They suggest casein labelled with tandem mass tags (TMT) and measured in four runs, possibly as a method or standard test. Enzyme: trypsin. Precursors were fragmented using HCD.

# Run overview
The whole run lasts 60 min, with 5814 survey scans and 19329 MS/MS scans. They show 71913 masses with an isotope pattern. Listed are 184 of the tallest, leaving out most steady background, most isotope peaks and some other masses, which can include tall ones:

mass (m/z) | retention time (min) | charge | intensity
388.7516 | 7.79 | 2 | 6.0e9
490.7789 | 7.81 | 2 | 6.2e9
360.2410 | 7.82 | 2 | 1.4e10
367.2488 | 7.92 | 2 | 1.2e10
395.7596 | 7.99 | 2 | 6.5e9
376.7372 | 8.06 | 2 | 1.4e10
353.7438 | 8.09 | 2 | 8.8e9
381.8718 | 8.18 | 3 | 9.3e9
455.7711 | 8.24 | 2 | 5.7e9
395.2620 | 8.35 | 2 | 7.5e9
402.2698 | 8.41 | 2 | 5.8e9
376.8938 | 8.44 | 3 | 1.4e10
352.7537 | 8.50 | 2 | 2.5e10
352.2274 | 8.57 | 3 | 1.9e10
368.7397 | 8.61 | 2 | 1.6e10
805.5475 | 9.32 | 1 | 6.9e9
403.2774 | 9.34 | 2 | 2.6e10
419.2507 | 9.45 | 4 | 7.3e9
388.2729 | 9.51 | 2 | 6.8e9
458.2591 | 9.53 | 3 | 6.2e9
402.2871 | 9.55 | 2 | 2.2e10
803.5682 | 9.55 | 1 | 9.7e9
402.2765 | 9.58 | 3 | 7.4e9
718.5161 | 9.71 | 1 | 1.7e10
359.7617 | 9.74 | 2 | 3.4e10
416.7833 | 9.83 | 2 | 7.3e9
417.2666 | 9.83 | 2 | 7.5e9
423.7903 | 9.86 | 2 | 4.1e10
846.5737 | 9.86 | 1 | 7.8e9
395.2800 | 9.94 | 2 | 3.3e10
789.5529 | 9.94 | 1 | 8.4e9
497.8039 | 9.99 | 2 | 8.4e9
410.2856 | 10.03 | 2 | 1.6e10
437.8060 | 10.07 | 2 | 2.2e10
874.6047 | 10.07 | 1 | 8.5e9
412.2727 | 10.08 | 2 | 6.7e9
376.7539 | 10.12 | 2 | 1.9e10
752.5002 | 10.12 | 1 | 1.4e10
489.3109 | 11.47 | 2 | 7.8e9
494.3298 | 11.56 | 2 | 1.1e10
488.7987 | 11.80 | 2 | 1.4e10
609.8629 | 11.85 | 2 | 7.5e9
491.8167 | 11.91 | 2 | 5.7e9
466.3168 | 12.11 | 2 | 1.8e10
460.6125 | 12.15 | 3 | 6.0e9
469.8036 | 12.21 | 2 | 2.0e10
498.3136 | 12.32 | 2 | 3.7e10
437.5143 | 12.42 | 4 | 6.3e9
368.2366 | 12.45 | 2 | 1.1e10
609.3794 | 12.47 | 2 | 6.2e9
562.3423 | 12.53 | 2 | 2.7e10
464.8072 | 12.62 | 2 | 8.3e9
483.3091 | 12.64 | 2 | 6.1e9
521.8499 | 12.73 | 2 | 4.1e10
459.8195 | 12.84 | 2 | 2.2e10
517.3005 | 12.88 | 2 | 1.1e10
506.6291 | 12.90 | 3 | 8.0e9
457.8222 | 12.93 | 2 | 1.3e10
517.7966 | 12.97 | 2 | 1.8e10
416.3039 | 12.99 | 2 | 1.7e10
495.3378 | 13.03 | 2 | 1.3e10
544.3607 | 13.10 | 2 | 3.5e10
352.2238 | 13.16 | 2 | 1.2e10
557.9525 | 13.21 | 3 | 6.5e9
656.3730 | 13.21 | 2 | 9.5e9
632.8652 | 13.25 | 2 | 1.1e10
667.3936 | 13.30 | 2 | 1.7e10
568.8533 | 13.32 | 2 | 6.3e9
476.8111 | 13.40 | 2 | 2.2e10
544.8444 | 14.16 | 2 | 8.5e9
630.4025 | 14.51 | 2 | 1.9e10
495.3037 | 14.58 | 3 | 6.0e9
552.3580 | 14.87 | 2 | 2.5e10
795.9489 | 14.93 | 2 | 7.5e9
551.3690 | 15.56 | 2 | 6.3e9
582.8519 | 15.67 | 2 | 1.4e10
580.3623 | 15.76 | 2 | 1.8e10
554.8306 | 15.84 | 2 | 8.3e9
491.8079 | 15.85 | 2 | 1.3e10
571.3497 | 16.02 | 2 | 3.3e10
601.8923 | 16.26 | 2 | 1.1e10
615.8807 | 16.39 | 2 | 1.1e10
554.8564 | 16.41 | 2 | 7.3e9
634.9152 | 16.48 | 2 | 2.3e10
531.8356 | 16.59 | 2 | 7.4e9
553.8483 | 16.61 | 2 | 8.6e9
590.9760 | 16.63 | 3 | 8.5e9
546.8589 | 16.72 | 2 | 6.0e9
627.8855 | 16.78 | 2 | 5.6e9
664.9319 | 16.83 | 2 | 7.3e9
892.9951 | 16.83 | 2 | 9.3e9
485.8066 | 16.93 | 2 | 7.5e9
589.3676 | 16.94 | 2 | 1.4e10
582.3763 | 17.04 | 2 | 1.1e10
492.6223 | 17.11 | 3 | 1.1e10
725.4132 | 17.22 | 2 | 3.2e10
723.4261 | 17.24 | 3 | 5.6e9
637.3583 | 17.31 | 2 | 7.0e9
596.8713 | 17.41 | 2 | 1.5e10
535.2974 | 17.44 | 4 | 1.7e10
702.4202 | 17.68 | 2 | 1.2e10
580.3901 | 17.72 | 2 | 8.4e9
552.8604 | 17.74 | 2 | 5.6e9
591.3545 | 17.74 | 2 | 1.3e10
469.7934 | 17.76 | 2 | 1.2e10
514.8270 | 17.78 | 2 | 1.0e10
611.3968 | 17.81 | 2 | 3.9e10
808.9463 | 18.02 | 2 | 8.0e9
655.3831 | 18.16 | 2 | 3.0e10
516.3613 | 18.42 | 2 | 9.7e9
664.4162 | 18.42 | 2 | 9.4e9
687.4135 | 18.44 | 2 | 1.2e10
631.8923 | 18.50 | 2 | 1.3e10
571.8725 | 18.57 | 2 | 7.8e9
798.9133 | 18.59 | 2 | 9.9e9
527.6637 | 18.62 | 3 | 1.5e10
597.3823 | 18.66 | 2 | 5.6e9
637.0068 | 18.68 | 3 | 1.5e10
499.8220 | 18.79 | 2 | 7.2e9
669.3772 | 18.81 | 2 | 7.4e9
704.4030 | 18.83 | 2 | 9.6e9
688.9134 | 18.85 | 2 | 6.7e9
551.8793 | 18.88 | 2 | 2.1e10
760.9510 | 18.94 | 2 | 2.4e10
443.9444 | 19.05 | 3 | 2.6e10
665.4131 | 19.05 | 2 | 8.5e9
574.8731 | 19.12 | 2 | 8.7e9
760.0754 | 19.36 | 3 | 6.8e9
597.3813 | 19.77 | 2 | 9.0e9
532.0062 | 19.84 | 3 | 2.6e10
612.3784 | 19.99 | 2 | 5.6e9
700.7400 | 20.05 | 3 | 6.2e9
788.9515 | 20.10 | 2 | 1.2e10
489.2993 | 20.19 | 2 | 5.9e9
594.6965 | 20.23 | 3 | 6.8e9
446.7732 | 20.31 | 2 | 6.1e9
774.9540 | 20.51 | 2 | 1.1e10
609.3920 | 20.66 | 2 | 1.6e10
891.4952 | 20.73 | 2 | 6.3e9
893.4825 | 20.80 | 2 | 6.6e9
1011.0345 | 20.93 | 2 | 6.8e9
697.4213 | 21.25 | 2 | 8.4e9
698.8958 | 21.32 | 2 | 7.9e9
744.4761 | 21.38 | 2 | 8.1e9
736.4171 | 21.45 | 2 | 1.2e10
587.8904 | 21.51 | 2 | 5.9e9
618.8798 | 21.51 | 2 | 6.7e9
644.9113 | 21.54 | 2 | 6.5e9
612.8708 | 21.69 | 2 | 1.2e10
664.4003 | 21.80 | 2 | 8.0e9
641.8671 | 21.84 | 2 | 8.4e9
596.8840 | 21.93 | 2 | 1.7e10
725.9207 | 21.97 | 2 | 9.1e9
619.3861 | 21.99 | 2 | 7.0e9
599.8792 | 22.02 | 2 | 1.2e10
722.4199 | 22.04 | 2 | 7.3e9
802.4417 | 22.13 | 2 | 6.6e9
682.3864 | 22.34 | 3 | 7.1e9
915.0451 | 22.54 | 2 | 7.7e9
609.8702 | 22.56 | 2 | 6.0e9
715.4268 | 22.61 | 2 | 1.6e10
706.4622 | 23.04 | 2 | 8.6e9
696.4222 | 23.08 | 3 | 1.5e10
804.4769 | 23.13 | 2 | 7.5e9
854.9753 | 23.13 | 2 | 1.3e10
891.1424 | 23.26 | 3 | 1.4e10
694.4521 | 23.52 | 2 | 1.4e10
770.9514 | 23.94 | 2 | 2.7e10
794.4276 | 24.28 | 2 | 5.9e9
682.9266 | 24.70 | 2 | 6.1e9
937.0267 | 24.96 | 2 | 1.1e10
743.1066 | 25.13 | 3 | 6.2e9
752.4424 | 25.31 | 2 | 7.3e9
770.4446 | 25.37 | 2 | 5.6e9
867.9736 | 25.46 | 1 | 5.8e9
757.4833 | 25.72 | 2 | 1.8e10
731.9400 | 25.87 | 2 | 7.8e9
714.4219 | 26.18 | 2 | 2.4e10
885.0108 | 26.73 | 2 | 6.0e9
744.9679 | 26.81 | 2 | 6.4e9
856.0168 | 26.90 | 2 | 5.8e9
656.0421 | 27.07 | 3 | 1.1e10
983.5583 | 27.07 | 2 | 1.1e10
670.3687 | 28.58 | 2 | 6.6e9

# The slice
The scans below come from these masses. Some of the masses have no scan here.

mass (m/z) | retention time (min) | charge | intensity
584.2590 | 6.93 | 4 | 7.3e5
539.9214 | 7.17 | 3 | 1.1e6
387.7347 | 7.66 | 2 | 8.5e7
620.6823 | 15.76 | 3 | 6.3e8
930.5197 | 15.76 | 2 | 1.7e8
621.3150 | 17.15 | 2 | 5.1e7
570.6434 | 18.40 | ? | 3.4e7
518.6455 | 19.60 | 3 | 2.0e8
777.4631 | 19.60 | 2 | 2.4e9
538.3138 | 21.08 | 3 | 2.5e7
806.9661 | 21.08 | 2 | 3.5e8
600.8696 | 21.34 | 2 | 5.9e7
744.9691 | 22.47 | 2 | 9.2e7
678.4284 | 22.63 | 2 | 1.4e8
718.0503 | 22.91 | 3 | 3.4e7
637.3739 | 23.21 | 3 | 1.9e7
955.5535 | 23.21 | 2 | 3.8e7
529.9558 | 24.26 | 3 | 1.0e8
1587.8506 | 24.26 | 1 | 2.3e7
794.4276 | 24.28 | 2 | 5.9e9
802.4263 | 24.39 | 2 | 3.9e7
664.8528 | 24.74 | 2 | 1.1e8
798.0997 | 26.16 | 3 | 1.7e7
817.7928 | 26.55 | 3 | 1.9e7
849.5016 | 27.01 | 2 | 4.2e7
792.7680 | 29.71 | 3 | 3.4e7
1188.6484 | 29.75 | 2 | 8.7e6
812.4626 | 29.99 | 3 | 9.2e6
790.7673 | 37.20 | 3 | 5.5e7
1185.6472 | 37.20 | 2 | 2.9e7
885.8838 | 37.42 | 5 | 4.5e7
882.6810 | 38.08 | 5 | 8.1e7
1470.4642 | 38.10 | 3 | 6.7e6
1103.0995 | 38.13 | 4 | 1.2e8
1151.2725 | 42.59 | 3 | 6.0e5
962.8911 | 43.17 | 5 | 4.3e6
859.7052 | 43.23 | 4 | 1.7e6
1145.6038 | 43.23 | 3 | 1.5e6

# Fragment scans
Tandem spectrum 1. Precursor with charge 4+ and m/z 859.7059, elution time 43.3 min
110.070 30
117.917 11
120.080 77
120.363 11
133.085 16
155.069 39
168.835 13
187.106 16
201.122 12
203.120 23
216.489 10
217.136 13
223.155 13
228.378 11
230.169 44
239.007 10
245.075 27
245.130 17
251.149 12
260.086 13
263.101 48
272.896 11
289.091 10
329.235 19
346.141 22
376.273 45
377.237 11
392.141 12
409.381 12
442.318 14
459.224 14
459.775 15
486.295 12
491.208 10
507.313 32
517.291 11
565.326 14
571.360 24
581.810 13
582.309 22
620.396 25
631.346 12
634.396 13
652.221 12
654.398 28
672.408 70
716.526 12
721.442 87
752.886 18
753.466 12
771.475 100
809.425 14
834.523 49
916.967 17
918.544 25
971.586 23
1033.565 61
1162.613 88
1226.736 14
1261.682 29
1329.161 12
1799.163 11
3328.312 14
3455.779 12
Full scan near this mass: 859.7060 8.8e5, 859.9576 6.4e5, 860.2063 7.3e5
Match: [TMT6plex]-VLETVFDEVIMVDVLDSGDSAHLTLMK[TMT6plex] via the M+1 peak - firm, 99%
Ion assignments: 110.07 (immonium H), 120.08 (immonium F), 201.12 (int(TV)), 217.14 (int(IM-CO)), 223.16 (int(HL-CO)), 230.17 (intact tag), 245.08 (int(DE)), 245.13 (int(IM)), 251.15 (int(HL)), 260.09 (int(DSG)), 263.10 (int(FD)), 329.24 (b1), 346.14 (int(MVD)), 376.27 (y1), 392.14 (int(FDE)), 442.32 (b2), 459.22 (int(IMVD)), 486.30 (y6++), 491.21 (int(VFDE)), 507.31 (y2), 565.33 (y8++), 571.36 (b3), 620.40 (y3), 654.40 (b4-H2O), 672.41 (b4), 721.44 (y4), 753.47 (b5-H2O), 771.48 (b5), 834.52 (y5), 918.54 (b6), 971.59 (y6), 1033.57 (b7), 1162.61 (b8), 1261.68 (b9)

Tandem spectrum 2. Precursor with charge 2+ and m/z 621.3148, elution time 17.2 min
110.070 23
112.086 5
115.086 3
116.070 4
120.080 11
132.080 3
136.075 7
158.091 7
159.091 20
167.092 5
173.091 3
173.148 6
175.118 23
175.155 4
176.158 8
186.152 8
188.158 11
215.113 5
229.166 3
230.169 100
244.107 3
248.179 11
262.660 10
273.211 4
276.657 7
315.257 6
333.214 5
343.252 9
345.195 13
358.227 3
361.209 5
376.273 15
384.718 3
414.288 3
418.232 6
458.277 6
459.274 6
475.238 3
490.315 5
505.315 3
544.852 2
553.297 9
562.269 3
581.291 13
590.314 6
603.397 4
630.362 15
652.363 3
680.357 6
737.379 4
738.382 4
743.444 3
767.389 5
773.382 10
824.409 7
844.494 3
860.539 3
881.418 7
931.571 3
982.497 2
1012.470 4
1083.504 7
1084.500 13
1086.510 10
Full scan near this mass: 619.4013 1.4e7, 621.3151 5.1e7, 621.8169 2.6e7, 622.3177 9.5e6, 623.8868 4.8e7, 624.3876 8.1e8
Match: [TMT6plex]-MGYVSGWGR - firm, 99%
Ion assignments: 112.09 (immonium R-NH3), 136.08 (immonium Y), 158.09 (y1-NH3), 159.09 (immonium W), 175.12 (y1), 215.11 (y2-NH3), 230.17 (intact tag), 333.21 (a1), 361.21 (b1), 418.23 (b2), 475.24 (y4), 553.30 (a3), 562.27 (y5), 581.29 (b3), 652.36 (a4), 680.36 (b4), 767.39 (b5), 824.41 (b6), 881.42 (y8)

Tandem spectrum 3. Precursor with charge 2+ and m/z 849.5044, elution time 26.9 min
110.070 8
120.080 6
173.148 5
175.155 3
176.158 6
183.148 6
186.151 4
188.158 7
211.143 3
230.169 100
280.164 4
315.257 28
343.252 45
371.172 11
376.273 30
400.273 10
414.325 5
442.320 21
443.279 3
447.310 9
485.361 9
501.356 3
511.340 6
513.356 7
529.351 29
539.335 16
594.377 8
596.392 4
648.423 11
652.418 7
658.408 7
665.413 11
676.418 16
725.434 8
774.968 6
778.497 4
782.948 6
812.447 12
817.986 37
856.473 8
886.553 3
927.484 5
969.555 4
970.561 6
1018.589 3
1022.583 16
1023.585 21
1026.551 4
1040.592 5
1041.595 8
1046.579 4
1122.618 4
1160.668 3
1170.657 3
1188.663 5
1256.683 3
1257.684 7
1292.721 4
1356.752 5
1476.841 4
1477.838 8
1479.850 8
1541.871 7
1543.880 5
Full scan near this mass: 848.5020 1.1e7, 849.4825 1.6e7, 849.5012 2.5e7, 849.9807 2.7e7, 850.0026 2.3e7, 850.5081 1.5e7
Match: [TMT6plex]-LVSFPIC[Carbamidomethyl]IYK[TMT6plex] - firm, 99%
Ion assignments: 120.08 (immonium F), 230.17 (intact tag), 315.26 (a1), 343.25 (b1), 371.17 (int(PIC[Carbamidomethyl])), 376.27 (y1), 414.33 (a2), 442.32 (b2), 501.36 (a3), 511.34 (b3-H2O), 529.35 (b3), 539.34 (y2), 648.42 (a4), 652.42 (y3), 658.41 (b4-H2O), 676.42 (b4), 812.45 (y4), 886.55 (b6), 1018.59 (a7), 1022.58 (y6), 1046.58 (b7), 1256.68 (y8)

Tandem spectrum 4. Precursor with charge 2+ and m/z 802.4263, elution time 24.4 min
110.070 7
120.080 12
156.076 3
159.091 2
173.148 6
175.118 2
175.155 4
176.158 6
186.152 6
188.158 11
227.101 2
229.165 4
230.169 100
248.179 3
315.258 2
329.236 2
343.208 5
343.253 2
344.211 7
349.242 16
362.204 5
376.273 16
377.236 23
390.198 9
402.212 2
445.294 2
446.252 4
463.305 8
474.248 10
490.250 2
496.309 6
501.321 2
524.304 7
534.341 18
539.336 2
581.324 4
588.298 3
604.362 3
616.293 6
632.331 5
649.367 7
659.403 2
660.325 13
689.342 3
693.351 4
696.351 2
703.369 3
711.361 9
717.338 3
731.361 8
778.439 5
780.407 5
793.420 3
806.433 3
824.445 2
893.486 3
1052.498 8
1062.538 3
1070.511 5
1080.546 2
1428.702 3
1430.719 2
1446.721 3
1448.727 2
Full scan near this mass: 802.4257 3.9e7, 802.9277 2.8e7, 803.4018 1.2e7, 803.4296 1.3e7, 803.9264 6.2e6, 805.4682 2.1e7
Match: [TMT6plex]-FFGNLM[Oxidation]DASK[TMT6plex] - firm, 99%
Ion assignments: 120.08 (immonium F), 230.17 (intact tag), 349.24 (a1), 376.27 (y1), 377.24 (b1), 445.29 (y2-H2O), 463.31 (y2), 496.31 (a2), 524.30 (b2), 534.34 (y3), 581.32 (b3), 649.37 (y4), 793.42 (p-H2O++), 1052.50 (b7-H2O), 1062.54 (y8-H2O), 1070.51 (b7), 1080.55 (y8)

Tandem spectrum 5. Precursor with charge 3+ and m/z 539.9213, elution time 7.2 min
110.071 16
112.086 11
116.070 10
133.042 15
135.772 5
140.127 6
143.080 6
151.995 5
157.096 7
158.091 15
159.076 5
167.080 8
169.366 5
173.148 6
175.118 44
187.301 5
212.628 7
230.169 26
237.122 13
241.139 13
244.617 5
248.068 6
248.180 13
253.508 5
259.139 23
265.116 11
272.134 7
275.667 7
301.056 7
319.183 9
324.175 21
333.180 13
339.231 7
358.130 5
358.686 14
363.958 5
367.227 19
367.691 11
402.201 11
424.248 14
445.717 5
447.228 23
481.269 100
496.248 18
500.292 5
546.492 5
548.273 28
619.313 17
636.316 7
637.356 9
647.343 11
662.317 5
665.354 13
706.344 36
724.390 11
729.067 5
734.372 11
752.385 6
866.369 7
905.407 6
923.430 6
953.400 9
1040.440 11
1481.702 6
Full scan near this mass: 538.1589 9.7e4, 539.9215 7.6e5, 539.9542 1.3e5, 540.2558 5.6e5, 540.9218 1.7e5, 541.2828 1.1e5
Match: [TMT6plex]-HGGPSSC[Carbamidomethyl]SATGTNR - firm, 99%
Ion assignments: 110.07 (immonium H), 112.09 (immonium R-NH3), 133.04 (immonium C(cam)), 158.09 (y1-NH3), 159.08 (int(SA)), 175.12 (y1), 212.63 (b2++), 230.17 (intact tag), 241.14 (b3++), 248.07 (int(SC[Carbamidomethyl])), 272.13 (y2-NH3), 324.18 (b5-H2O++), 333.18 (b5++), 339.23 (a1), 367.23 (b1), 367.69 (b6-H2O++), 424.25 (b2), 447.23 (y4), 481.27 (b3), 548.27 (y5), 619.31 (y6), 637.36 (a5), 647.34 (b5-H2O), 665.35 (b5), 706.34 (y7), 724.39 (a6), 734.37 (b6-H2O), 752.39 (b6), 866.37 (y8), 953.40 (y9), 1040.44 (y10)

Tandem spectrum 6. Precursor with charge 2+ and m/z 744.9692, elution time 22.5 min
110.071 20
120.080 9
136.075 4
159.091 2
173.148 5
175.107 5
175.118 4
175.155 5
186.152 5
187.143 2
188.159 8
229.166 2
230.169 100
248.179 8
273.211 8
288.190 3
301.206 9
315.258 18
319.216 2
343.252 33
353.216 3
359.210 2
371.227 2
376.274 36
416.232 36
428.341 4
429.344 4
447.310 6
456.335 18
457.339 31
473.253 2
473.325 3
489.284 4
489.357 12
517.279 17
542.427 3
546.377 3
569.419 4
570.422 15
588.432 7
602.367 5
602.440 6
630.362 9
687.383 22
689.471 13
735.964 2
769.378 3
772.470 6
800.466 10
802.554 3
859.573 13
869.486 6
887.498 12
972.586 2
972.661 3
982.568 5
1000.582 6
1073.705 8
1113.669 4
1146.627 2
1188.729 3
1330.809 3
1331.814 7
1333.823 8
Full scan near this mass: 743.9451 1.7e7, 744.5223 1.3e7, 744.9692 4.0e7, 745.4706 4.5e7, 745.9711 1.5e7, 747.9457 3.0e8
Match: [TMT6plex]-AN[Deamidated]TIGISLIK[TMT6plex] - firm, 99%
Ion assignments: 230.17 (intact tag), 273.21 (a1), 301.21 (b1), 371.23 (int(IGIS)), 376.27 (y1), 416.23 (b2), 489.28 (a3), 489.36 (y2), 517.28 (b3), 602.37 (a4), 602.44 (y3), 630.36 (b4), 687.38 (b5), 689.47 (y4), 735.96 (p-H2O++), 772.47 (a6), 800.47 (b6), 802.55 (y5), 859.57 (y6), 869.49 (b7-H2O), 887.50 (b7), 972.59 (a8), 972.66 (y7), 982.57 (b8-H2O), 1000.58 (b8), 1073.71 (y8), 1113.67 (b9), 1188.73 (y9)

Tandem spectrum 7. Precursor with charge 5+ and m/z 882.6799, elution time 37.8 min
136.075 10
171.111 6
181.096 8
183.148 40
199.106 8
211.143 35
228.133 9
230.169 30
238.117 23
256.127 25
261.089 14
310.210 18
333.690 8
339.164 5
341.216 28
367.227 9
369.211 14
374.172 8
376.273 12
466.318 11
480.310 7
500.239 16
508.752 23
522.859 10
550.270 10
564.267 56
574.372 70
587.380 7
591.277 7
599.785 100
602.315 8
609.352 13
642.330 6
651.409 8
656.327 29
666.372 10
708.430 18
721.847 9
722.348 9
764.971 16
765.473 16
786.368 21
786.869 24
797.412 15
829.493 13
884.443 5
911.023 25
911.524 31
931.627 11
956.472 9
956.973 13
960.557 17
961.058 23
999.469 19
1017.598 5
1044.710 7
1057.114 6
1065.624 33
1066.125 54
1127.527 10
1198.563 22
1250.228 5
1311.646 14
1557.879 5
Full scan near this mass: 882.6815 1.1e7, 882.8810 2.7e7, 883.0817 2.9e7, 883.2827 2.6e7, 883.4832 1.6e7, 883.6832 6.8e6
Match: [TMT6plex]-HLEGMSDQAIMELNLPTGIPIVYELNQELK[TMT6plex]PTK[TMT6plex] - firm, 99%
Ion assignments: 136.08 (immonium Y), 171.11 (int(GI)), 181.10 (int(PT-H2O)), 183.15 (int(LP-CO)), 199.11 (int(PT)), 211.14 (int(LP)), 228.13 (int(LN)), 230.17 (intact tag), 238.12 (int(PTG-H2O)), 256.13 (int(PTG)), 261.09 (int(ME)), 310.21 (int(PIV)), 333.69 (b4++), 341.22 (int(LNL)), 367.23 (b1), 369.21 (int(LPTG)), 374.17 (int(IME)), 376.27 (y1), 466.32 (y4++), 480.31 (b2), 500.24 (b7++), 522.86 (y5++), 564.27 (b8++), 574.37 (y3), 587.38 (y6++), 591.28 (b9-NH3++), 599.79 (b9++), 602.32 (int(PIVYE)), 609.35 (b3), 651.41 (y7++), 656.33 (b10++), 666.37 (b4), 708.43 (y8++), 721.85 (b11++), 722.35 (b11++ iso1), 764.97 (y9++), 765.47 (y9++ iso1), 786.37 (b12++), 786.87 (b12++ iso1), 797.41 (b5), 829.49 (y10++), 884.44 (b6), 911.02 (y11++), 911.52 (y11++ iso1), 931.63 (y4), 956.47 (b15++), 956.97 (b15++ iso1), 960.56 (y12++), 961.06 (y12++ iso1), 999.47 (b7), 1044.71 (y5), 1057.11 (y14-NH3++), 1065.62 (y14++), 1066.13 (y14++ iso1), 1127.53 (b8), 1198.56 (b9), 1311.65 (b10)

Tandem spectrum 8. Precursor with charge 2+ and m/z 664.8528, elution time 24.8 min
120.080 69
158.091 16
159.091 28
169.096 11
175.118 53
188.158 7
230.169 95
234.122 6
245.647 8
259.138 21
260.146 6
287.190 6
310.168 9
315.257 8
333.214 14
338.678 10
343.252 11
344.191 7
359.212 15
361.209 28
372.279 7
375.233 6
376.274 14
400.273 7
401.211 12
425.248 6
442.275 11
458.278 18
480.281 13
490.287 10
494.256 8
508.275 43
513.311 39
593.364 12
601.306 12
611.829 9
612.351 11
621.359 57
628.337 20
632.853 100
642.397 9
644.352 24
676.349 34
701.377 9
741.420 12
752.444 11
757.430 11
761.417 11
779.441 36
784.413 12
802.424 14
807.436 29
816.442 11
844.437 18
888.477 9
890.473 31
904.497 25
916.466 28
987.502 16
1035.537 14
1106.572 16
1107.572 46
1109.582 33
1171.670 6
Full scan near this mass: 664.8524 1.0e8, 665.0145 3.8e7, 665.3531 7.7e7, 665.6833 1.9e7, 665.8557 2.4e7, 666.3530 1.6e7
Match: [TMT6plex]-MFLWM[Oxidation]VTR - firm, 99%
Ion assignments: 120.08 (immonium F), 158.09 (y1-NH3), 159.09 (immonium W), 175.12 (y1), 230.17 (intact tag), 259.14 (y2-NH3), 333.21 (a1), 361.21 (b1), 375.23 (y3), 480.28 (a2), 508.28 (b2), 593.36 (a3), 621.36 (b3), 632.85 (p-CH4SO++), 757.43 (y6-CH4SO), 779.44 (a4), 807.44 (b4), 890.47 (b5-CH4SO), 904.50 (y7-CH4SO), 1035.54 (b6-H2O)

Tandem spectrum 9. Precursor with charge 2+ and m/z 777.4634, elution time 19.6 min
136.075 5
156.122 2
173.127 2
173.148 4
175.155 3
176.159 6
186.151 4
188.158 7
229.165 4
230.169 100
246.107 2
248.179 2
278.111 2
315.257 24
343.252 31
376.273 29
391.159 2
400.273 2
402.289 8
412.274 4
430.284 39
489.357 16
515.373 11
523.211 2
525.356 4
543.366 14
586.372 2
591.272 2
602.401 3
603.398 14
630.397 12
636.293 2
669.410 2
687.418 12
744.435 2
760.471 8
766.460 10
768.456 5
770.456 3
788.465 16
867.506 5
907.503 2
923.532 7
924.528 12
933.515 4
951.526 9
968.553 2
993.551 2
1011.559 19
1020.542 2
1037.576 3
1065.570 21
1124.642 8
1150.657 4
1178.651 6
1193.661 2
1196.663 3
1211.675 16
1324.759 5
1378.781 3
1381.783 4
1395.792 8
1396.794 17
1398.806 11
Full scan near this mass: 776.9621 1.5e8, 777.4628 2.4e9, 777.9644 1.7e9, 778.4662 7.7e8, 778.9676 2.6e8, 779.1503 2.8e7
Match: [TMT6plex]-LSISGTYNLK[TMT6plex] - firm, 99%
Ion assignments: 136.08 (immonium Y), 230.17 (intact tag), 246.11 (int(SGT)), 278.11 (int(YN)), 315.26 (a1), 343.25 (b1), 376.27 (y1), 402.29 (a2), 412.27 (b2-H2O), 430.28 (b2), 489.36 (y2), 515.37 (a3), 525.36 (b3-H2O), 543.37 (b3), 586.37 (y3-NH3), 602.40 (a4), 603.40 (y3), 630.40 (b4), 669.41 (b5-H2O), 687.42 (b5), 760.47 (a6), 766.46 (y4), 768.46 (p-H2O++), 770.46 (b6-H2O), 788.47 (b6), 867.51 (y5), 907.50 (y6-NH3), 923.53 (a7), 924.53 (y6), 933.52 (b7-H2O), 951.53 (b7), 993.55 (y7-H2O), 1011.56 (y7), 1037.58 (a8), 1065.57 (b8), 1124.64 (y8), 1150.66 (a9), 1178.65 (b9), 1193.66 (y9-H2O), 1211.68 (y9)

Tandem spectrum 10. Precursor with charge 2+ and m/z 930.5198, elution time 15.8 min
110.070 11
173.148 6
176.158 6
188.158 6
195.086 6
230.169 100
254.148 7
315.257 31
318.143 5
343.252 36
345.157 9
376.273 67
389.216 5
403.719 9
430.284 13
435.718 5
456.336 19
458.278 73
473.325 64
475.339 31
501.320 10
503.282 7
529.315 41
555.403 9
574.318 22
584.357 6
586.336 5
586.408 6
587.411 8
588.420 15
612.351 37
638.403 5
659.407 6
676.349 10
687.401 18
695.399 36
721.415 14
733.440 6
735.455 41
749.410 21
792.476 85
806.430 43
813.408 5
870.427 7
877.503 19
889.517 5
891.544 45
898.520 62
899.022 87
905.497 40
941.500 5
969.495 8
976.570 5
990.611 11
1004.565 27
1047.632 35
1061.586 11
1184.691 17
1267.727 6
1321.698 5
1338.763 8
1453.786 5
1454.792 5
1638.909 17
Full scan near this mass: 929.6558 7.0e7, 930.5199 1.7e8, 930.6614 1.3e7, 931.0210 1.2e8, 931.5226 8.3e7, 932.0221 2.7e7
Match: [TMT6plex]-IDAM[Oxidation]HGVVGPYVK[TMT6plex] - firm, 99%
Ion assignments: 110.07 (immonium H), 195.09 (int(HG)), 230.17 (intact tag), 254.15 (int(VGP)), 315.26 (a1), 318.14 (int(GPY)), 343.25 (b1), 376.27 (y1), 430.28 (a2), 435.72 (b6++), 458.28 (b2), 475.34 (y2), 501.32 (a3), 529.32 (b3), 612.35 (b4-CH4SO), 638.40 (y3), 676.35 (b4), 735.46 (y4), 749.41 (b5-CH4SO), 792.48 (y5), 806.43 (b6-CH4SO), 813.41 (b5), 870.43 (b6), 891.54 (y6), 898.52 (p-CH4SO++), 899.02 (p-CH4SO++ iso1), 905.50 (b7-CH4SO), 941.50 (a7), 969.50 (b7), 990.61 (y7), 1004.57 (b8-CH4SO), 1047.63 (y8), 1061.59 (b9-CH4SO), 1184.69 (y9), 1267.73 (y10-CH4SO), 1321.70 (b11-CH4SO), 1338.76 (y11-CH4SO), 1453.79 (y12-CH4SO), 1454.79 (y12-CH4SO iso1)

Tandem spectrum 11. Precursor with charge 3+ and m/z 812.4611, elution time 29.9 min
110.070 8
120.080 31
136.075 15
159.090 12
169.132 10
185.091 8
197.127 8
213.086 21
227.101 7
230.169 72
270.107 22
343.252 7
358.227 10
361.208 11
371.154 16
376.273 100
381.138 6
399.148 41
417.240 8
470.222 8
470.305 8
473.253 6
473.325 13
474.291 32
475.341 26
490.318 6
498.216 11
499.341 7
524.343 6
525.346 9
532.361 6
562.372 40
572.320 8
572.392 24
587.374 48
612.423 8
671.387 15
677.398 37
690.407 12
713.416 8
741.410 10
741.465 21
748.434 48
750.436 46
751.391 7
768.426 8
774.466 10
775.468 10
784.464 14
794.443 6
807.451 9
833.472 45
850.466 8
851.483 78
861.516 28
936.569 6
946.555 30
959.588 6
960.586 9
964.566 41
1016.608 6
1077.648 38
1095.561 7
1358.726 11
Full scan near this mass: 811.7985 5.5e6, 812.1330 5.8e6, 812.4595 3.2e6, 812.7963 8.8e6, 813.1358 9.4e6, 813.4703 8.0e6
Match: [TMT6plex]-MLIYTILPDGEVIADSVK[TMT6plex] - firm, 99%
Ion assignments: 136.08 (immonium Y), 185.09 (int(PD-CO)), 213.09 (int(PD)), 230.17 (intact tag), 270.11 (int(PDG)), 361.21 (b1), 376.27 (y1), 399.15 (int(PDGE)), 474.29 (b2), 475.34 (y2), 498.22 (int(PDGEV)), 562.37 (y3), 587.37 (b3), 677.40 (y4), 748.43 (y5), 750.44 (b4), 833.47 (b5-H2O), 851.48 (b5), 861.52 (y6), 936.57 (a6), 946.56 (b6-H2O), 960.59 (y7), 964.57 (b6), 1077.65 (b7), 1358.73 (y11)
Another precursor seems to contribute: [TMT6plex]-FLC[Carbamidomethyl]TVSGTPVIETIWQK[TMT6plex] [z=3] - 490.32 (b2), 690.41 (y3), 751.39 (b4), 850.47 (b5), 1095.56 (b8)

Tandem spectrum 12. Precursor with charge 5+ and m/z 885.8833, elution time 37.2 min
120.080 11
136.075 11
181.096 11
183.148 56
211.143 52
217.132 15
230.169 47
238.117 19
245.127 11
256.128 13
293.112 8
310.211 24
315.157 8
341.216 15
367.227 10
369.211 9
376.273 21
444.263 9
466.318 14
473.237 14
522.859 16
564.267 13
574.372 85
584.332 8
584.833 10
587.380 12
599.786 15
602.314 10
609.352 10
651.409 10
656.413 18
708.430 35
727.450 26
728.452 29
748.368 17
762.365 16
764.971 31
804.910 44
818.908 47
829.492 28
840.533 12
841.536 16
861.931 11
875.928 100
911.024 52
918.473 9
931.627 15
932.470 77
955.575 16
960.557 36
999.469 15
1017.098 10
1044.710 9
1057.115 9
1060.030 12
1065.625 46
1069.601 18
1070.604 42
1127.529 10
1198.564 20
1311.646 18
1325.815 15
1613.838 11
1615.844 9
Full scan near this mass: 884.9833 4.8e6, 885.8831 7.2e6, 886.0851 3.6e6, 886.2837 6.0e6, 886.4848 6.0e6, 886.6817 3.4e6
Relative to scan 7, the neutral mass is about 16.02 Da heavier. Recurring here: that scan's y6++, y7++, y8++, y9++, y10++, y11++, y12++ and y14++.
Match: [TMT6plex]-HLEGMSDQAIM[Oxidation]ELNLPTGIPIVYELNQELK[TMT6plex]PTK[TMT6plex] - fair, 80%; else [TMT6plex]-HLEGMSDQAIMELNLP[Oxidation]TGIPIVYELNQELK[TMT6plex]PTK[TMT6plex] - speculative, 15%
The doubt is over which residue is modified.
Ion assignments, assuming the first: 136.08 (immonium Y), 230.17 (intact tag), 238.12 (int(PTG-H2O)), 256.13 (int(PTG)), 310.21 (int(PIV)), 341.22 (int(LNL)), 367.23 (b1), 369.21 (int(LPTG)), 376.27 (y1), 466.32 (y4++), 522.86 (y5++), 564.27 (b8++), 574.37 (y3), 587.38 (y6++), 599.79 (b9++), 602.31 (int(PIVYE)), 609.35 (b3), 651.41 (y7++), 708.43 (y8++), 764.97 (y9++), 829.49 (y10++), 911.02 (y11++), 931.63 (y4), 960.56 (y12++), 999.47 (b7), 1017.10 (y13++), 1044.71 (y5), 1057.12 (y14-NH3++), 1065.63 (y14++), 1127.53 (b8), 1198.56 (b9), 1311.65 (b10)

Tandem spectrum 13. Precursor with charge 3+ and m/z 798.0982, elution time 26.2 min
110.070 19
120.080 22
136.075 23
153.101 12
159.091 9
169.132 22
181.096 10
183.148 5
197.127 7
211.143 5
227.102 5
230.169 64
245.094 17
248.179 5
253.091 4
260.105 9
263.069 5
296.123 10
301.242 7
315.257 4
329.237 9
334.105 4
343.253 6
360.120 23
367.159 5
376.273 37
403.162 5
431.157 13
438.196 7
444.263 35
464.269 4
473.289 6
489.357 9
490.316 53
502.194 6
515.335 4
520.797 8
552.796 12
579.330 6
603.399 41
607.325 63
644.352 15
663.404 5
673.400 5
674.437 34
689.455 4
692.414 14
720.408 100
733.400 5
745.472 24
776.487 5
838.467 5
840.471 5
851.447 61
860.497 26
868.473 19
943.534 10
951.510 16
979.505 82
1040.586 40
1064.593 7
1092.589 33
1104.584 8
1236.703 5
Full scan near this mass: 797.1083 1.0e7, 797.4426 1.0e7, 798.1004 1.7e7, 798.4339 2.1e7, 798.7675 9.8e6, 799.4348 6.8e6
Match: [TMT6plex]-VDYIMQLPVPM[Oxidation]DAALNK[TMT6plex] - firm, 99%
Ion assignments: 136.08 (immonium Y), 169.13 (int(PV-CO)), 183.15 (int(LP-CO)), 197.13 (int(PV)), 211.14 (int(LP)), 230.17 (intact tag), 245.09 (int(PM[Oxidation])), 260.11 (int(MQ)), 263.07 (int(M[Oxidation]D)), 301.24 (a1), 329.24 (b1), 334.11 (int(M[Oxidation]DA)), 360.12 (int(PM[Oxidation]D)), 376.27 (y1), 431.16 (int(PM[Oxidation]DA)), 444.26 (b2), 473.29 (y2-NH3), 490.32 (y2), 502.19 (int(PM[Oxidation]DAA)), 520.80 (y8-CH4SO++), 552.80 (y8++), 579.33 (a3), 603.40 (y3), 607.33 (b3), 674.44 (y4), 692.41 (a4), 720.41 (b4), 745.47 (y5), 851.45 (b5), 860.50 (y6), 943.53 (y7-CH4SO), 951.51 (a6), 979.51 (b6), 1040.59 (y8-CH4SO), 1064.59 (a7), 1092.59 (b7), 1104.58 (y8), 1236.70 (y10-CH4SO)

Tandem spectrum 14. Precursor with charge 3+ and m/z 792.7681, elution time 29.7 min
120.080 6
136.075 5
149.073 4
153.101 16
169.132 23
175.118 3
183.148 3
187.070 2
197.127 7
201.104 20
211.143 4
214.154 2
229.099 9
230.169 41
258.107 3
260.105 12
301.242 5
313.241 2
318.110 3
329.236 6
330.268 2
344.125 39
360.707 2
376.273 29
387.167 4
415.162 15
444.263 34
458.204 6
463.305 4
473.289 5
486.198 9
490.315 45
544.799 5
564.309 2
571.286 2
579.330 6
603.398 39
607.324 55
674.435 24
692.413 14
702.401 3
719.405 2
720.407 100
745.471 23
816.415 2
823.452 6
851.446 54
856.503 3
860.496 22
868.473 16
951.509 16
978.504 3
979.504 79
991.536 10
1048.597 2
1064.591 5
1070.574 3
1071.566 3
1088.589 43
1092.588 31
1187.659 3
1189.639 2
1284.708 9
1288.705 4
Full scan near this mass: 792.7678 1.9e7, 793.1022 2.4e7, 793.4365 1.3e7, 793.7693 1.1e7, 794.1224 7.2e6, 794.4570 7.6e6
Compared with scan 13, this peptide measures about 15.99 Da lighter. Shared peaks include that scan's b6, b7, y1, y2, y3, y4, y5 and y6. Moved by the same mass, divided by the ion's charge: that scan's y8 to 1088.59, y8++ to 544.80.
Match: [TMT6plex]-VDYIMQLPVPMDAALNK[TMT6plex] - firm, 99%
Ion assignments: 136.08 (immonium Y), 169.13 (int(PV-CO)), 183.15 (int(LP-CO)), 187.07 (int(DA)), 197.13 (int(PV)), 201.10 (int(PM-CO)), 211.14 (int(LP)), 229.10 (int(PM)), 230.17 (intact tag), 258.11 (int(DAA)), 260.11 (int(MQ)), 301.24 (a1), 318.11 (int(MDA)), 329.24 (b1), 344.13 (int(PMD)), 376.27 (y1), 415.16 (int(PMDA)), 444.26 (b2), 473.29 (y2-NH3), 486.20 (int(PMDAA)), 490.32 (y2), 544.80 (y8++), 579.33 (a3), 603.40 (y3), 607.32 (b3), 674.44 (y4), 692.41 (a4), 702.40 (b4-H2O), 720.41 (b4), 745.47 (y5), 823.45 (a5), 851.45 (b5), 860.50 (y6), 951.51 (a6), 979.50 (b6), 991.54 (y7), 1064.59 (a7), 1070.57 (y8-H2O), 1071.57 (y8-NH3), 1088.59 (y8), 1092.59 (b7), 1187.66 (y9), 1189.64 (b8), 1284.71 (y10), 1288.71 (b9)

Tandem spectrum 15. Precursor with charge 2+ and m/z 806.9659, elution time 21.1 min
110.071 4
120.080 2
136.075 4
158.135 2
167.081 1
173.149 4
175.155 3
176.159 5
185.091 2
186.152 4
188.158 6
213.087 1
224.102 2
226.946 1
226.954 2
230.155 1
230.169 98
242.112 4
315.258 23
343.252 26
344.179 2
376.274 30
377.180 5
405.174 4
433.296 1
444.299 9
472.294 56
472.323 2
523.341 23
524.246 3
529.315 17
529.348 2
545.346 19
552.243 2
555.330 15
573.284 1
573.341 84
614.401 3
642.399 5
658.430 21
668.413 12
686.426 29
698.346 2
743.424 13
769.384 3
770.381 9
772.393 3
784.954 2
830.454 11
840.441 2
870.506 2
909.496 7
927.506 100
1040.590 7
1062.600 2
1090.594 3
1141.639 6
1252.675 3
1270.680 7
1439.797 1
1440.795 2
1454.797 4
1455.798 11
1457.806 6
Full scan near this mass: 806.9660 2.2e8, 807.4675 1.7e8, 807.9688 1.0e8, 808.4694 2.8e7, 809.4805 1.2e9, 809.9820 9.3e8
Match: [TMT6plex]-IETIPSGYFK[TMT6plex] - firm, 99%
Ion assignments: 120.08 (immonium F), 136.08 (immonium Y), 167.08 (int(PS-H2O)), 185.09 (int(PS)), 224.10 (int(PSG-H2O)), 230.17 (intact tag), 242.11 (int(PSG)), 315.26 (a1), 343.25 (b1), 344.18 (int(ETI)), 376.27 (y1), 405.17 (int(PSGY)), 444.30 (a2), 472.29 (b2), 523.34 (y2), 545.35 (a3), 552.24 (int(PSGYF)), 555.33 (b3-H2O), 573.34 (b3), 658.43 (a4), 668.41 (b4-H2O), 686.43 (b4), 743.42 (y4), 830.45 (y5), 870.51 (b6), 909.50 (y6-H2O), 927.51 (y6), 1040.59 (y7), 1062.60 (a8), 1090.59 (b8), 1141.64 (y8), 1252.68 (y9-H2O), 1270.68 (y9)

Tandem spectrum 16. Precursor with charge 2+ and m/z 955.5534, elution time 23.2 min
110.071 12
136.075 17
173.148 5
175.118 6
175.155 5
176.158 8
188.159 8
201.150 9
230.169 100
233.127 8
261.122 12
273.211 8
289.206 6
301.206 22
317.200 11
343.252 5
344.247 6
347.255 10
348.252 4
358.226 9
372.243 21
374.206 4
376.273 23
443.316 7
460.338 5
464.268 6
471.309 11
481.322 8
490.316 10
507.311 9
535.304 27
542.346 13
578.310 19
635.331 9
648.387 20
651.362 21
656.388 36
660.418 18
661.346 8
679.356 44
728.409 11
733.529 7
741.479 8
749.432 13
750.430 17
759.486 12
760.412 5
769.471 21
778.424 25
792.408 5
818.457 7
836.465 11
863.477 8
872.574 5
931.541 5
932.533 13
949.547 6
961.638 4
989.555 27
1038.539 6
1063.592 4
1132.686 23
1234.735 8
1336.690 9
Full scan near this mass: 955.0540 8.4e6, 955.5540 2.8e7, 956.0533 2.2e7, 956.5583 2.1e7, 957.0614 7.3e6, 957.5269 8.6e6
Match: [TMT6plex]-SFNTVPYIVGINK[TMT6plex] - firm, 99%
Ion assignments: 136.08 (immonium Y), 230.17 (intact tag), 289.21 (a1), 317.20 (b1), 374.21 (int(PYI)), 376.27 (y1), 464.27 (b2), 490.32 (y2), 578.31 (b3), 651.36 (a4), 660.42 (y4), 661.35 (b4-H2O), 679.36 (b4), 750.43 (a5), 759.49 (y5), 760.41 (b5-H2O), 778.42 (b5), 872.57 (y6), 1038.54 (b7), 1132.69 (y8)

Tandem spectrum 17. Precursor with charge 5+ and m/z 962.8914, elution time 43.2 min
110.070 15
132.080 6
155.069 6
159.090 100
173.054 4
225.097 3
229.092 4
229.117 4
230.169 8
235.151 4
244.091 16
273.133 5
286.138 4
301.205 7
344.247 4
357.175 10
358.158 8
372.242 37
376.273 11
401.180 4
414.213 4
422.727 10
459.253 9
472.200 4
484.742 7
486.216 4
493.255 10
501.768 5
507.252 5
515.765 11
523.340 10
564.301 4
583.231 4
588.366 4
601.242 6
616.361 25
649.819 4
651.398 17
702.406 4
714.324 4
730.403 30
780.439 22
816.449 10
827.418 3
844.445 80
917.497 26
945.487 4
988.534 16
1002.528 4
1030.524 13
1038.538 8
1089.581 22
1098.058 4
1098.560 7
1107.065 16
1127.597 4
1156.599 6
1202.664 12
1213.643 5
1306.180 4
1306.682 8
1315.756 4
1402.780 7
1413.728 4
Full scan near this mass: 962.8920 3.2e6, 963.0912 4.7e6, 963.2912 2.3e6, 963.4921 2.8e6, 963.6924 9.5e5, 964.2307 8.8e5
Match: [TMT6plex]-AAPFNNWLDGAIEDLQDVWLVHSVEETQSLLTAHEQFK[TMT6plex] via the M+1 peak - firm, 98%
Ion assignments: 110.07 (immonium H), 159.09 (immonium W), 173.05 (int(DG)), 225.10 (int(HS)), 229.09 (int(NN)), 229.12 (int(LD)), 230.17 (intact tag), 244.09 (int(QD)), 286.14 (int(LDG)), 301.21 (b1), 344.25 (a2), 357.18 (int(DLQ)), 358.16 (int(IED)), 372.24 (b2), 376.27 (y1), 401.18 (int(DVW)), 414.21 (int(NWL)), 459.25 (y5++), 472.20 (int(DLQD)), 486.22 (int(EDLQ)), 523.34 (y2), 588.37 (a4), 616.36 (b4), 651.40 (y3), 702.41 (a5), 730.40 (b5), 780.44 (y4), 816.45 (y12++), 827.42 (b6-NH3), 844.45 (b6), 917.50 (y5), 945.49 (y14++), 988.53 (y6), 1002.53 (a7), 1030.52 (b7), 1038.54 (y16++), 1089.58 (y7), 1098.06 (y17-H2O++), 1098.56 (y17-NH3++), 1107.07 (y17++), 1156.60 (y18++), 1202.66 (y8), 1306.18 (y20++), 1306.68 (y20++ iso1), 1315.76 (y9), 1402.78 (y10)

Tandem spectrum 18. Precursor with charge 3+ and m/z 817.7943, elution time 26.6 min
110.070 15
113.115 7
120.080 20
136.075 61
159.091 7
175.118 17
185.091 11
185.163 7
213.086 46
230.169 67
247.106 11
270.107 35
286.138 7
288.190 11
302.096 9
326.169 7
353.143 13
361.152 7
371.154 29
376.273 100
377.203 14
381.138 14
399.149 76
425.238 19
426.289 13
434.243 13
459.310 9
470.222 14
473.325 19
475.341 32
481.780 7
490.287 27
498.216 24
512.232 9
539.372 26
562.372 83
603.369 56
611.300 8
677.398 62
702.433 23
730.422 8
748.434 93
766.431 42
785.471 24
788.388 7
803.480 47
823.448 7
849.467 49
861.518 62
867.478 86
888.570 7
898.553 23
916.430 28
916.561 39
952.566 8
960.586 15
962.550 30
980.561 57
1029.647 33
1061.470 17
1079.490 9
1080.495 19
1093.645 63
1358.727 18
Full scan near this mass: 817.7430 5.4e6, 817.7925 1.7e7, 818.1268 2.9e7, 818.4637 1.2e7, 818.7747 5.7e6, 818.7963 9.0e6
Compared with scan 11, the neutral mass is about 16.00 Da heavier. Shared peaks include scan 11's y1, y2, y3, y4, y5, y6, y7 and y11. Moved by the same mass: that scan's b1 to 377.20, b2 to 490.29, b3 to 603.37, b4 to 766.43, b5 to 867.48.
Match: [TMT6plex]-M[Oxidation]LIYTILPDGEVIADSVK[TMT6plex] - firm, 99%
Ion assignments: 136.08 (immonium Y), 185.09 (int(PD-CO)), 213.09 (int(PD)), 230.17 (intact tag), 270.11 (int(PDG)), 286.14 (int(GEV)), 302.10 (int(DGE)), 326.17 (int(LPD)), 376.27 (y1), 377.20 (b1), 399.15 (int(PDGE)), 426.29 (b2-CH4SO), 475.34 (y2), 490.29 (b2), 498.22 (int(PDGEV)), 539.37 (b3-CH4SO), 562.37 (y3), 603.37 (b3), 611.30 (int(PDGEVI)), 677.40 (y4), 702.43 (b4-CH4SO), 730.42 (y5-H2O), 748.43 (y5), 766.43 (b4), 803.48 (b5-CH4SO), 849.47 (b5-H2O), 861.52 (y6), 867.48 (b5), 916.56 (b6-CH4SO), 952.57 (a6), 960.59 (y7), 962.55 (b6-H2O), 980.56 (b6), 1029.65 (b7-CH4SO), 1093.65 (b7), 1358.73 (y11)

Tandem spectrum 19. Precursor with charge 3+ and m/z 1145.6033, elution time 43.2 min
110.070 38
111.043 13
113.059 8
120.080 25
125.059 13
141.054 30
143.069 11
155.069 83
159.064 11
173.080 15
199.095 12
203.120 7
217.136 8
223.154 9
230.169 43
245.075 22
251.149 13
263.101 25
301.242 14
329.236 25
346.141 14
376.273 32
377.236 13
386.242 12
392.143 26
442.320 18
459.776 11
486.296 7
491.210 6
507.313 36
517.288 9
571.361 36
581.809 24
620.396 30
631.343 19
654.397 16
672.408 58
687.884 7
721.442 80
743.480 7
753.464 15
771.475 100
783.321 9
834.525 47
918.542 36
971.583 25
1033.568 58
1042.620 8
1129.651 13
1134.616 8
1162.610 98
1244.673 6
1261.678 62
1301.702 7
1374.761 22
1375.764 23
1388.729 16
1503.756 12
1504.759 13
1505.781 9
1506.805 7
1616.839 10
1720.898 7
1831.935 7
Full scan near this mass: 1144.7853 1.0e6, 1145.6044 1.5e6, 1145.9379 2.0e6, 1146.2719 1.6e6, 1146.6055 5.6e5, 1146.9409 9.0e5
Match: [TMT6plex]-VLETVFDEVIMVDVLDSGDSAHLTLMK[TMT6plex] - firm, 99%
Ion assignments: 110.07 (immonium H), 120.08 (immonium F), 223.15 (int(HL-CO)), 230.17 (intact tag), 245.08 (int(DE)), 251.15 (int(HL)), 263.10 (int(FD)), 301.24 (a1), 329.24 (b1), 346.14 (int(MVD)), 376.27 (y1), 392.14 (int(FDE)), 442.32 (b2), 486.30 (y6++), 491.21 (int(VFDE)), 507.31 (y2), 571.36 (b3), 620.40 (y3), 654.40 (b4-H2O), 672.41 (b4), 721.44 (y4), 743.48 (a5), 753.46 (b5-H2O), 771.48 (b5), 834.53 (y5), 918.54 (b6), 971.58 (y6), 1033.57 (b7), 1042.62 (y7), 1129.65 (y8), 1134.62 (a8), 1162.61 (b8), 1244.67 (y9), 1261.68 (b9), 1301.70 (y10), 1374.76 (b10), 1375.76 (b10 iso1), 1388.73 (y11), 1503.76 (y12), 1504.76 (y12 iso1), 1616.84 (y13)

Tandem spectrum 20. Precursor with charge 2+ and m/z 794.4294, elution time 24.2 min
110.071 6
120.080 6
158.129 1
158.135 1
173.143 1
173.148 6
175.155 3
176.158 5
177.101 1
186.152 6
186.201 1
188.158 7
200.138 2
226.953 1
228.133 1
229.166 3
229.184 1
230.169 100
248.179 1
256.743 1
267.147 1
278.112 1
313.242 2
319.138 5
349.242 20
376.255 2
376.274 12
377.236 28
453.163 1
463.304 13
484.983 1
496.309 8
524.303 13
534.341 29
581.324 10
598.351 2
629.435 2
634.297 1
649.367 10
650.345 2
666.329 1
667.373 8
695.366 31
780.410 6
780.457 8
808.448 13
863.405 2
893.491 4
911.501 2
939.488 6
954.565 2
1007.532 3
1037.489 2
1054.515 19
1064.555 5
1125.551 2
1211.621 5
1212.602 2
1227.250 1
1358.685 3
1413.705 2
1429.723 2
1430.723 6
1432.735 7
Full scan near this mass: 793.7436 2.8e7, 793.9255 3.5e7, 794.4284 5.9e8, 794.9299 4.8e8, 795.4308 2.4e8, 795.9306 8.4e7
Compared with scan 4, the neutral mass is about 15.99 Da lighter. Shared peaks include that scan's b1, b2, b3, y1, y2, y3 and y4. Shifted by that mass: that scan's b7 to 1054.52, y8 to 1064.56.
Match: [TMT6plex]-FFGNLMDASK[TMT6plex] - firm, 99%
Ion assignments: 120.08 (immonium F), 200.14 (int(NL-CO)), 228.13 (int(NL)), 230.17 (intact tag), 319.14 (int(FGN)), 349.24 (a1), 376.27 (y1), 377.24 (b1), 463.30 (y2), 496.31 (a2), 524.30 (b2), 534.34 (y3), 581.32 (b3), 649.37 (y4), 667.37 (a4), 695.37 (b4), 780.41 (y5), 780.46 (a5), 808.45 (b5), 893.49 (y6), 911.50 (a6), 939.49 (b6), 1007.53 (y7), 1037.49 (b7-NH3), 1054.52 (b7), 1064.56 (y8), 1125.55 (b8), 1211.62 (y9)

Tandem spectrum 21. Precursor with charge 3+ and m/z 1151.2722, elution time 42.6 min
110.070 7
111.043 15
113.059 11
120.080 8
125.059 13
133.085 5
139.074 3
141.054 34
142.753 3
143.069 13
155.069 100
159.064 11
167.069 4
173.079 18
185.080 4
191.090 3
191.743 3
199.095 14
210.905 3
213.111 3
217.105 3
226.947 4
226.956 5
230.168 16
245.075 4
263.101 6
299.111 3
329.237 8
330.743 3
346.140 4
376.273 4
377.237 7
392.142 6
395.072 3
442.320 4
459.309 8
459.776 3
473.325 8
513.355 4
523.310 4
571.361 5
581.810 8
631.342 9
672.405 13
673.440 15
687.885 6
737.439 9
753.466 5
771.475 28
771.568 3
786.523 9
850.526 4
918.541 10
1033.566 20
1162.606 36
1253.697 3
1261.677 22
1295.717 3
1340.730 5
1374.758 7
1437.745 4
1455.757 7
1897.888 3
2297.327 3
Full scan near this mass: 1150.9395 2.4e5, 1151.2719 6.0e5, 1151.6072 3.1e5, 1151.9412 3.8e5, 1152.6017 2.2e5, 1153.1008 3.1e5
Match: [TMT6plex]-VLETVFDEVIMVDVLDSGDSAHLTLM[Oxidation]K[TMT6plex] via the M+1 peak - firm, 99%
Ion assignments: 110.07 (immonium H), 120.08 (immonium F), 230.17 (intact tag), 329.24 (b1), 346.14 (int(MVD)), 376.27 (y1), 392.14 (int(FDE)), 442.32 (b2), 459.31 (y2-CH4SO), 523.31 (y2), 571.36 (b3), 672.41 (b4), 673.44 (y4-CH4SO), 737.44 (y4), 753.47 (b5-H2O), 771.48 (b5), 786.52 (y5-CH4SO), 850.53 (y5), 918.54 (b6), 1033.57 (b7), 1162.61 (b8), 1253.70 (y10-CH4SO), 1261.68 (b9), 1340.73 (y11-CH4SO), 1374.76 (b10), 1455.76 (b25-H2O++)

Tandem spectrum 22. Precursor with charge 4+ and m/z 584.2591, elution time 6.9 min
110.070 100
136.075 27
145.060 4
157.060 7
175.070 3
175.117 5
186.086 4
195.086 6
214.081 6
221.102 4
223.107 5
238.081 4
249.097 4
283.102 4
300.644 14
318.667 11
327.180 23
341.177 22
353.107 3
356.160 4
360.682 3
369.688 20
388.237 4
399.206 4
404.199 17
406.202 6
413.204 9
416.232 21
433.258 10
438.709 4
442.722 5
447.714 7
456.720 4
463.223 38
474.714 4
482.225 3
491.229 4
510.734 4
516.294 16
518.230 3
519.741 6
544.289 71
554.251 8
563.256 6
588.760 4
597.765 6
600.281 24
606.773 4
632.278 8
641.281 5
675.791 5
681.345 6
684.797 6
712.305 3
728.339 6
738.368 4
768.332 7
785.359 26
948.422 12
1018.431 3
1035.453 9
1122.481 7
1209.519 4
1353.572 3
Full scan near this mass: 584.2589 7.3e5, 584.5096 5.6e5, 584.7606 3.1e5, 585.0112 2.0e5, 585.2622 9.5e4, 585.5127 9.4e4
Match: [TMT6plex]-GEQHGS[Dehydrated]SSGSSSSYGQHGSGSR - speculative, 30%; else [TMT6plex]-GEQHGSSS[Dehydrated]GSSSSYGQHGSGSR - speculative, 30%; else [TMT6plex]-GEQHGSS[Dehydrated]SGSSSSYGQHGSGSR - speculative, 25%
The doubt is over which residue is modified.
Ion assignments, assuming the first: 110.07 (immonium H), 136.08 (immonium Y), 145.06 (int(SG)), 157.06 (int(S[Dehydrated]S)), 175.07 (int(SS)), 175.12 (y1), 186.09 (int(GQ)), 195.09 (int(HG)), 214.08 (int(GS[Dehydrated]S)), 223.11 (y5-H2O++), 300.64 (y6++), 341.18 (b4++), 356.16 (y7-NH3++), 360.68 (b5-H2O++), 369.69 (b5++), 388.24 (a2), 404.20 (b6++), 406.20 (y4), 416.23 (b2), 438.71 (b7-H2O++), 447.71 (b7++), 463.22 (y5), 474.71 (y9++), 482.23 (b8-H2O++), 491.23 (b8++), 510.73 (b9-H2O++), 516.29 (a3), 518.23 (y10++), 519.74 (b9++), 544.29 (b3), 554.25 (b10-H2O++), 563.26 (b10++), 597.77 (b11-H2O++), 600.28 (y6), 606.77 (b11++), 641.28 (b12-H2O++), 681.35 (b4), 684.80 (b13-H2O++), 728.34 (y7), 738.37 (b5), 768.33 (y8-NH3), 785.36 (y8), 948.42 (y9), 1018.43 (y10-NH3), 1035.45 (y10), 1122.48 (y11), 1209.52 (y12), 1353.57 (y14)

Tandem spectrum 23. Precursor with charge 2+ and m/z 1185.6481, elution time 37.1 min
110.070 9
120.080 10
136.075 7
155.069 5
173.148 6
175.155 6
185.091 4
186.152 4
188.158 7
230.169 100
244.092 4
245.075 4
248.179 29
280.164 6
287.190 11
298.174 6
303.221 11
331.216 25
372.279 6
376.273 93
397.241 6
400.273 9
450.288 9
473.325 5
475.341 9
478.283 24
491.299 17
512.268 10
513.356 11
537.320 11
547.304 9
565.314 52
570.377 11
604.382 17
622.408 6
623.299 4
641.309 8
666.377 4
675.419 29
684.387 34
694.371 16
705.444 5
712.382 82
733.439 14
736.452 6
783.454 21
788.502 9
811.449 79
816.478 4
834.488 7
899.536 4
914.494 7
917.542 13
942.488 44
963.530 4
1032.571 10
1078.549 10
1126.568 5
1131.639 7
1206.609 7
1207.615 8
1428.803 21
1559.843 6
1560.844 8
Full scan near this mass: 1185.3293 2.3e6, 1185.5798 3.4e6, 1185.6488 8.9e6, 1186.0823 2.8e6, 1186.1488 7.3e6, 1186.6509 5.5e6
Match: [TMT6plex]-TFSFVMPSLVDEIALDK[TMT6plex] - firm, 99%
Ion assignments: 120.08 (immonium F), 185.09 (int(PS)), 230.17 (intact tag), 245.08 (int(DE)), 280.16 (int(PSL-H2O)), 298.17 (int(PSL)), 303.22 (a1), 331.22 (b1), 376.27 (y1), 397.24 (int(PSLV)), 450.29 (a2), 478.28 (b2), 491.30 (y2), 512.27 (int(PSLVD)), 537.32 (a3), 547.30 (b3-H2O), 565.31 (b3), 604.38 (y3), 641.31 (int(PSLVDE)), 666.38 (y10++), 675.42 (y4), 684.39 (a4), 694.37 (b4-H2O), 712.38 (b4), 783.45 (a5), 788.50 (y5), 811.45 (b5), 899.54 (y6-H2O), 914.49 (a6), 917.54 (y6), 942.49 (b6), 1032.57 (y7), 1126.57 (b8), 1131.64 (y8), 1428.80 (y11), 1559.84 (y12), 1560.84 (y12 iso1)

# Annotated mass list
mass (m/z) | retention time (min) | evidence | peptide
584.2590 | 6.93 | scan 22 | [TMT6plex]-GEQHGS[Dehydrated]SSGSSSSYGQHGSGSR (site uncertain)
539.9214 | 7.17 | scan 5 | [TMT6plex]-HGGPSSC[Carbamidomethyl]SATGTNR
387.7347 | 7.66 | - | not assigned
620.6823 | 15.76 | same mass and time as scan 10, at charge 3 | [TMT6plex]-IDAM[Oxidation]HGVVGPYVK[TMT6plex]
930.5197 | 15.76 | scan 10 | [TMT6plex]-IDAM[Oxidation]HGVVGPYVK[TMT6plex]
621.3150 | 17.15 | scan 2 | [TMT6plex]-MGYVSGWGR
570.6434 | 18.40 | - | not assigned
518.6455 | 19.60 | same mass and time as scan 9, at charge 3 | [TMT6plex]-LSISGTYNLK[TMT6plex]
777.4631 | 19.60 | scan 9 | [TMT6plex]-LSISGTYNLK[TMT6plex]
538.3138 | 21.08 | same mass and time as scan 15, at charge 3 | [TMT6plex]-IETIPSGYFK[TMT6plex]
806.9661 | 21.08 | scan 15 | [TMT6plex]-IETIPSGYFK[TMT6plex]
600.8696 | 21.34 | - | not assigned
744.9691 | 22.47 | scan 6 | [TMT6plex]-AN[Deamidated]TIGISLIK[TMT6plex]
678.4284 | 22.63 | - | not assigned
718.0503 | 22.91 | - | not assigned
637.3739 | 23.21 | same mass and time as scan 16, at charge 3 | [TMT6plex]-SFNTVPYIVGINK[TMT6plex]
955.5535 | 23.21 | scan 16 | [TMT6plex]-SFNTVPYIVGINK[TMT6plex]
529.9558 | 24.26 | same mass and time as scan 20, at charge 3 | [TMT6plex]-FFGNLMDASK[TMT6plex]
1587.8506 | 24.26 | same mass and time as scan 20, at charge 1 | [TMT6plex]-FFGNLMDASK[TMT6plex]
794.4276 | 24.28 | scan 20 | [TMT6plex]-FFGNLMDASK[TMT6plex]
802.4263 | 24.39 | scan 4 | [TMT6plex]-FFGNLM[Oxidation]DASK[TMT6plex]
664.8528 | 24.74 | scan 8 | [TMT6plex]-MFLWM[Oxidation]VTR
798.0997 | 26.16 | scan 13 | [TMT6plex]-VDYIMQLPVPM[Oxidation]DAALNK[TMT6plex]
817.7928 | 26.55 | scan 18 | [TMT6plex]-M[Oxidation]LIYTILPDGEVIADSVK[TMT6plex]
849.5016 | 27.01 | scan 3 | [TMT6plex]-LVSFPIC[Carbamidomethyl]IYK[TMT6plex]
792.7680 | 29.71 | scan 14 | [TMT6plex]-VDYIMQLPVPMDAALNK[TMT6plex]
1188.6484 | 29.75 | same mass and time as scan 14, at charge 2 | [TMT6plex]-VDYIMQLPVPMDAALNK[TMT6plex]
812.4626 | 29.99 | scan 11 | [TMT6plex]-MLIYTILPDGEVIADSVK[TMT6plex]
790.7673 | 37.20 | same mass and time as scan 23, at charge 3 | [TMT6plex]-TFSFVMPSLVDEIALDK[TMT6plex]
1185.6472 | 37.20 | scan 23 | [TMT6plex]-TFSFVMPSLVDEIALDK[TMT6plex]
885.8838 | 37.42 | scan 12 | [TMT6plex]-HLEGMSDQAIM[Oxidation]ELNLPTGIPIVYELNQELK[TMT6plex]PTK[TMT6plex] (site uncertain)
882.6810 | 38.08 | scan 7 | [TMT6plex]-HLEGMSDQAIMELNLPTGIPIVYELNQELK[TMT6plex]PTK[TMT6plex]
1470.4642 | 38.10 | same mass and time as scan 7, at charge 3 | [TMT6plex]-HLEGMSDQAIMELNLPTGIPIVYELNQELK[TMT6plex]PTK[TMT6plex]
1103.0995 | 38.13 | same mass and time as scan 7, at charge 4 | [TMT6plex]-HLEGMSDQAIMELNLPTGIPIVYELNQELK[TMT6plex]PTK[TMT6plex]
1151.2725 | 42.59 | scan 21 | [TMT6plex]-VLETVFDEVIMVDVLDSGDSAHLTLM[Oxidation]K[TMT6plex] via the M+1 peak
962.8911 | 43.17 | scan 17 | [TMT6plex]-AAPFNNWLDGAIEDLQDVWLVHSVEETQSLLTAHEQFK[TMT6plex] via the M+1 peak
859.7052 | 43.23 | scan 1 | [TMT6plex]-VLETVFDEVIMVDVLDSGDSAHLTLMK[TMT6plex] via the M+1 peak
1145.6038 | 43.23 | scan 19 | [TMT6plex]-VLETVFDEVIMVDVLDSGDSAHLTLMK[TMT6plex]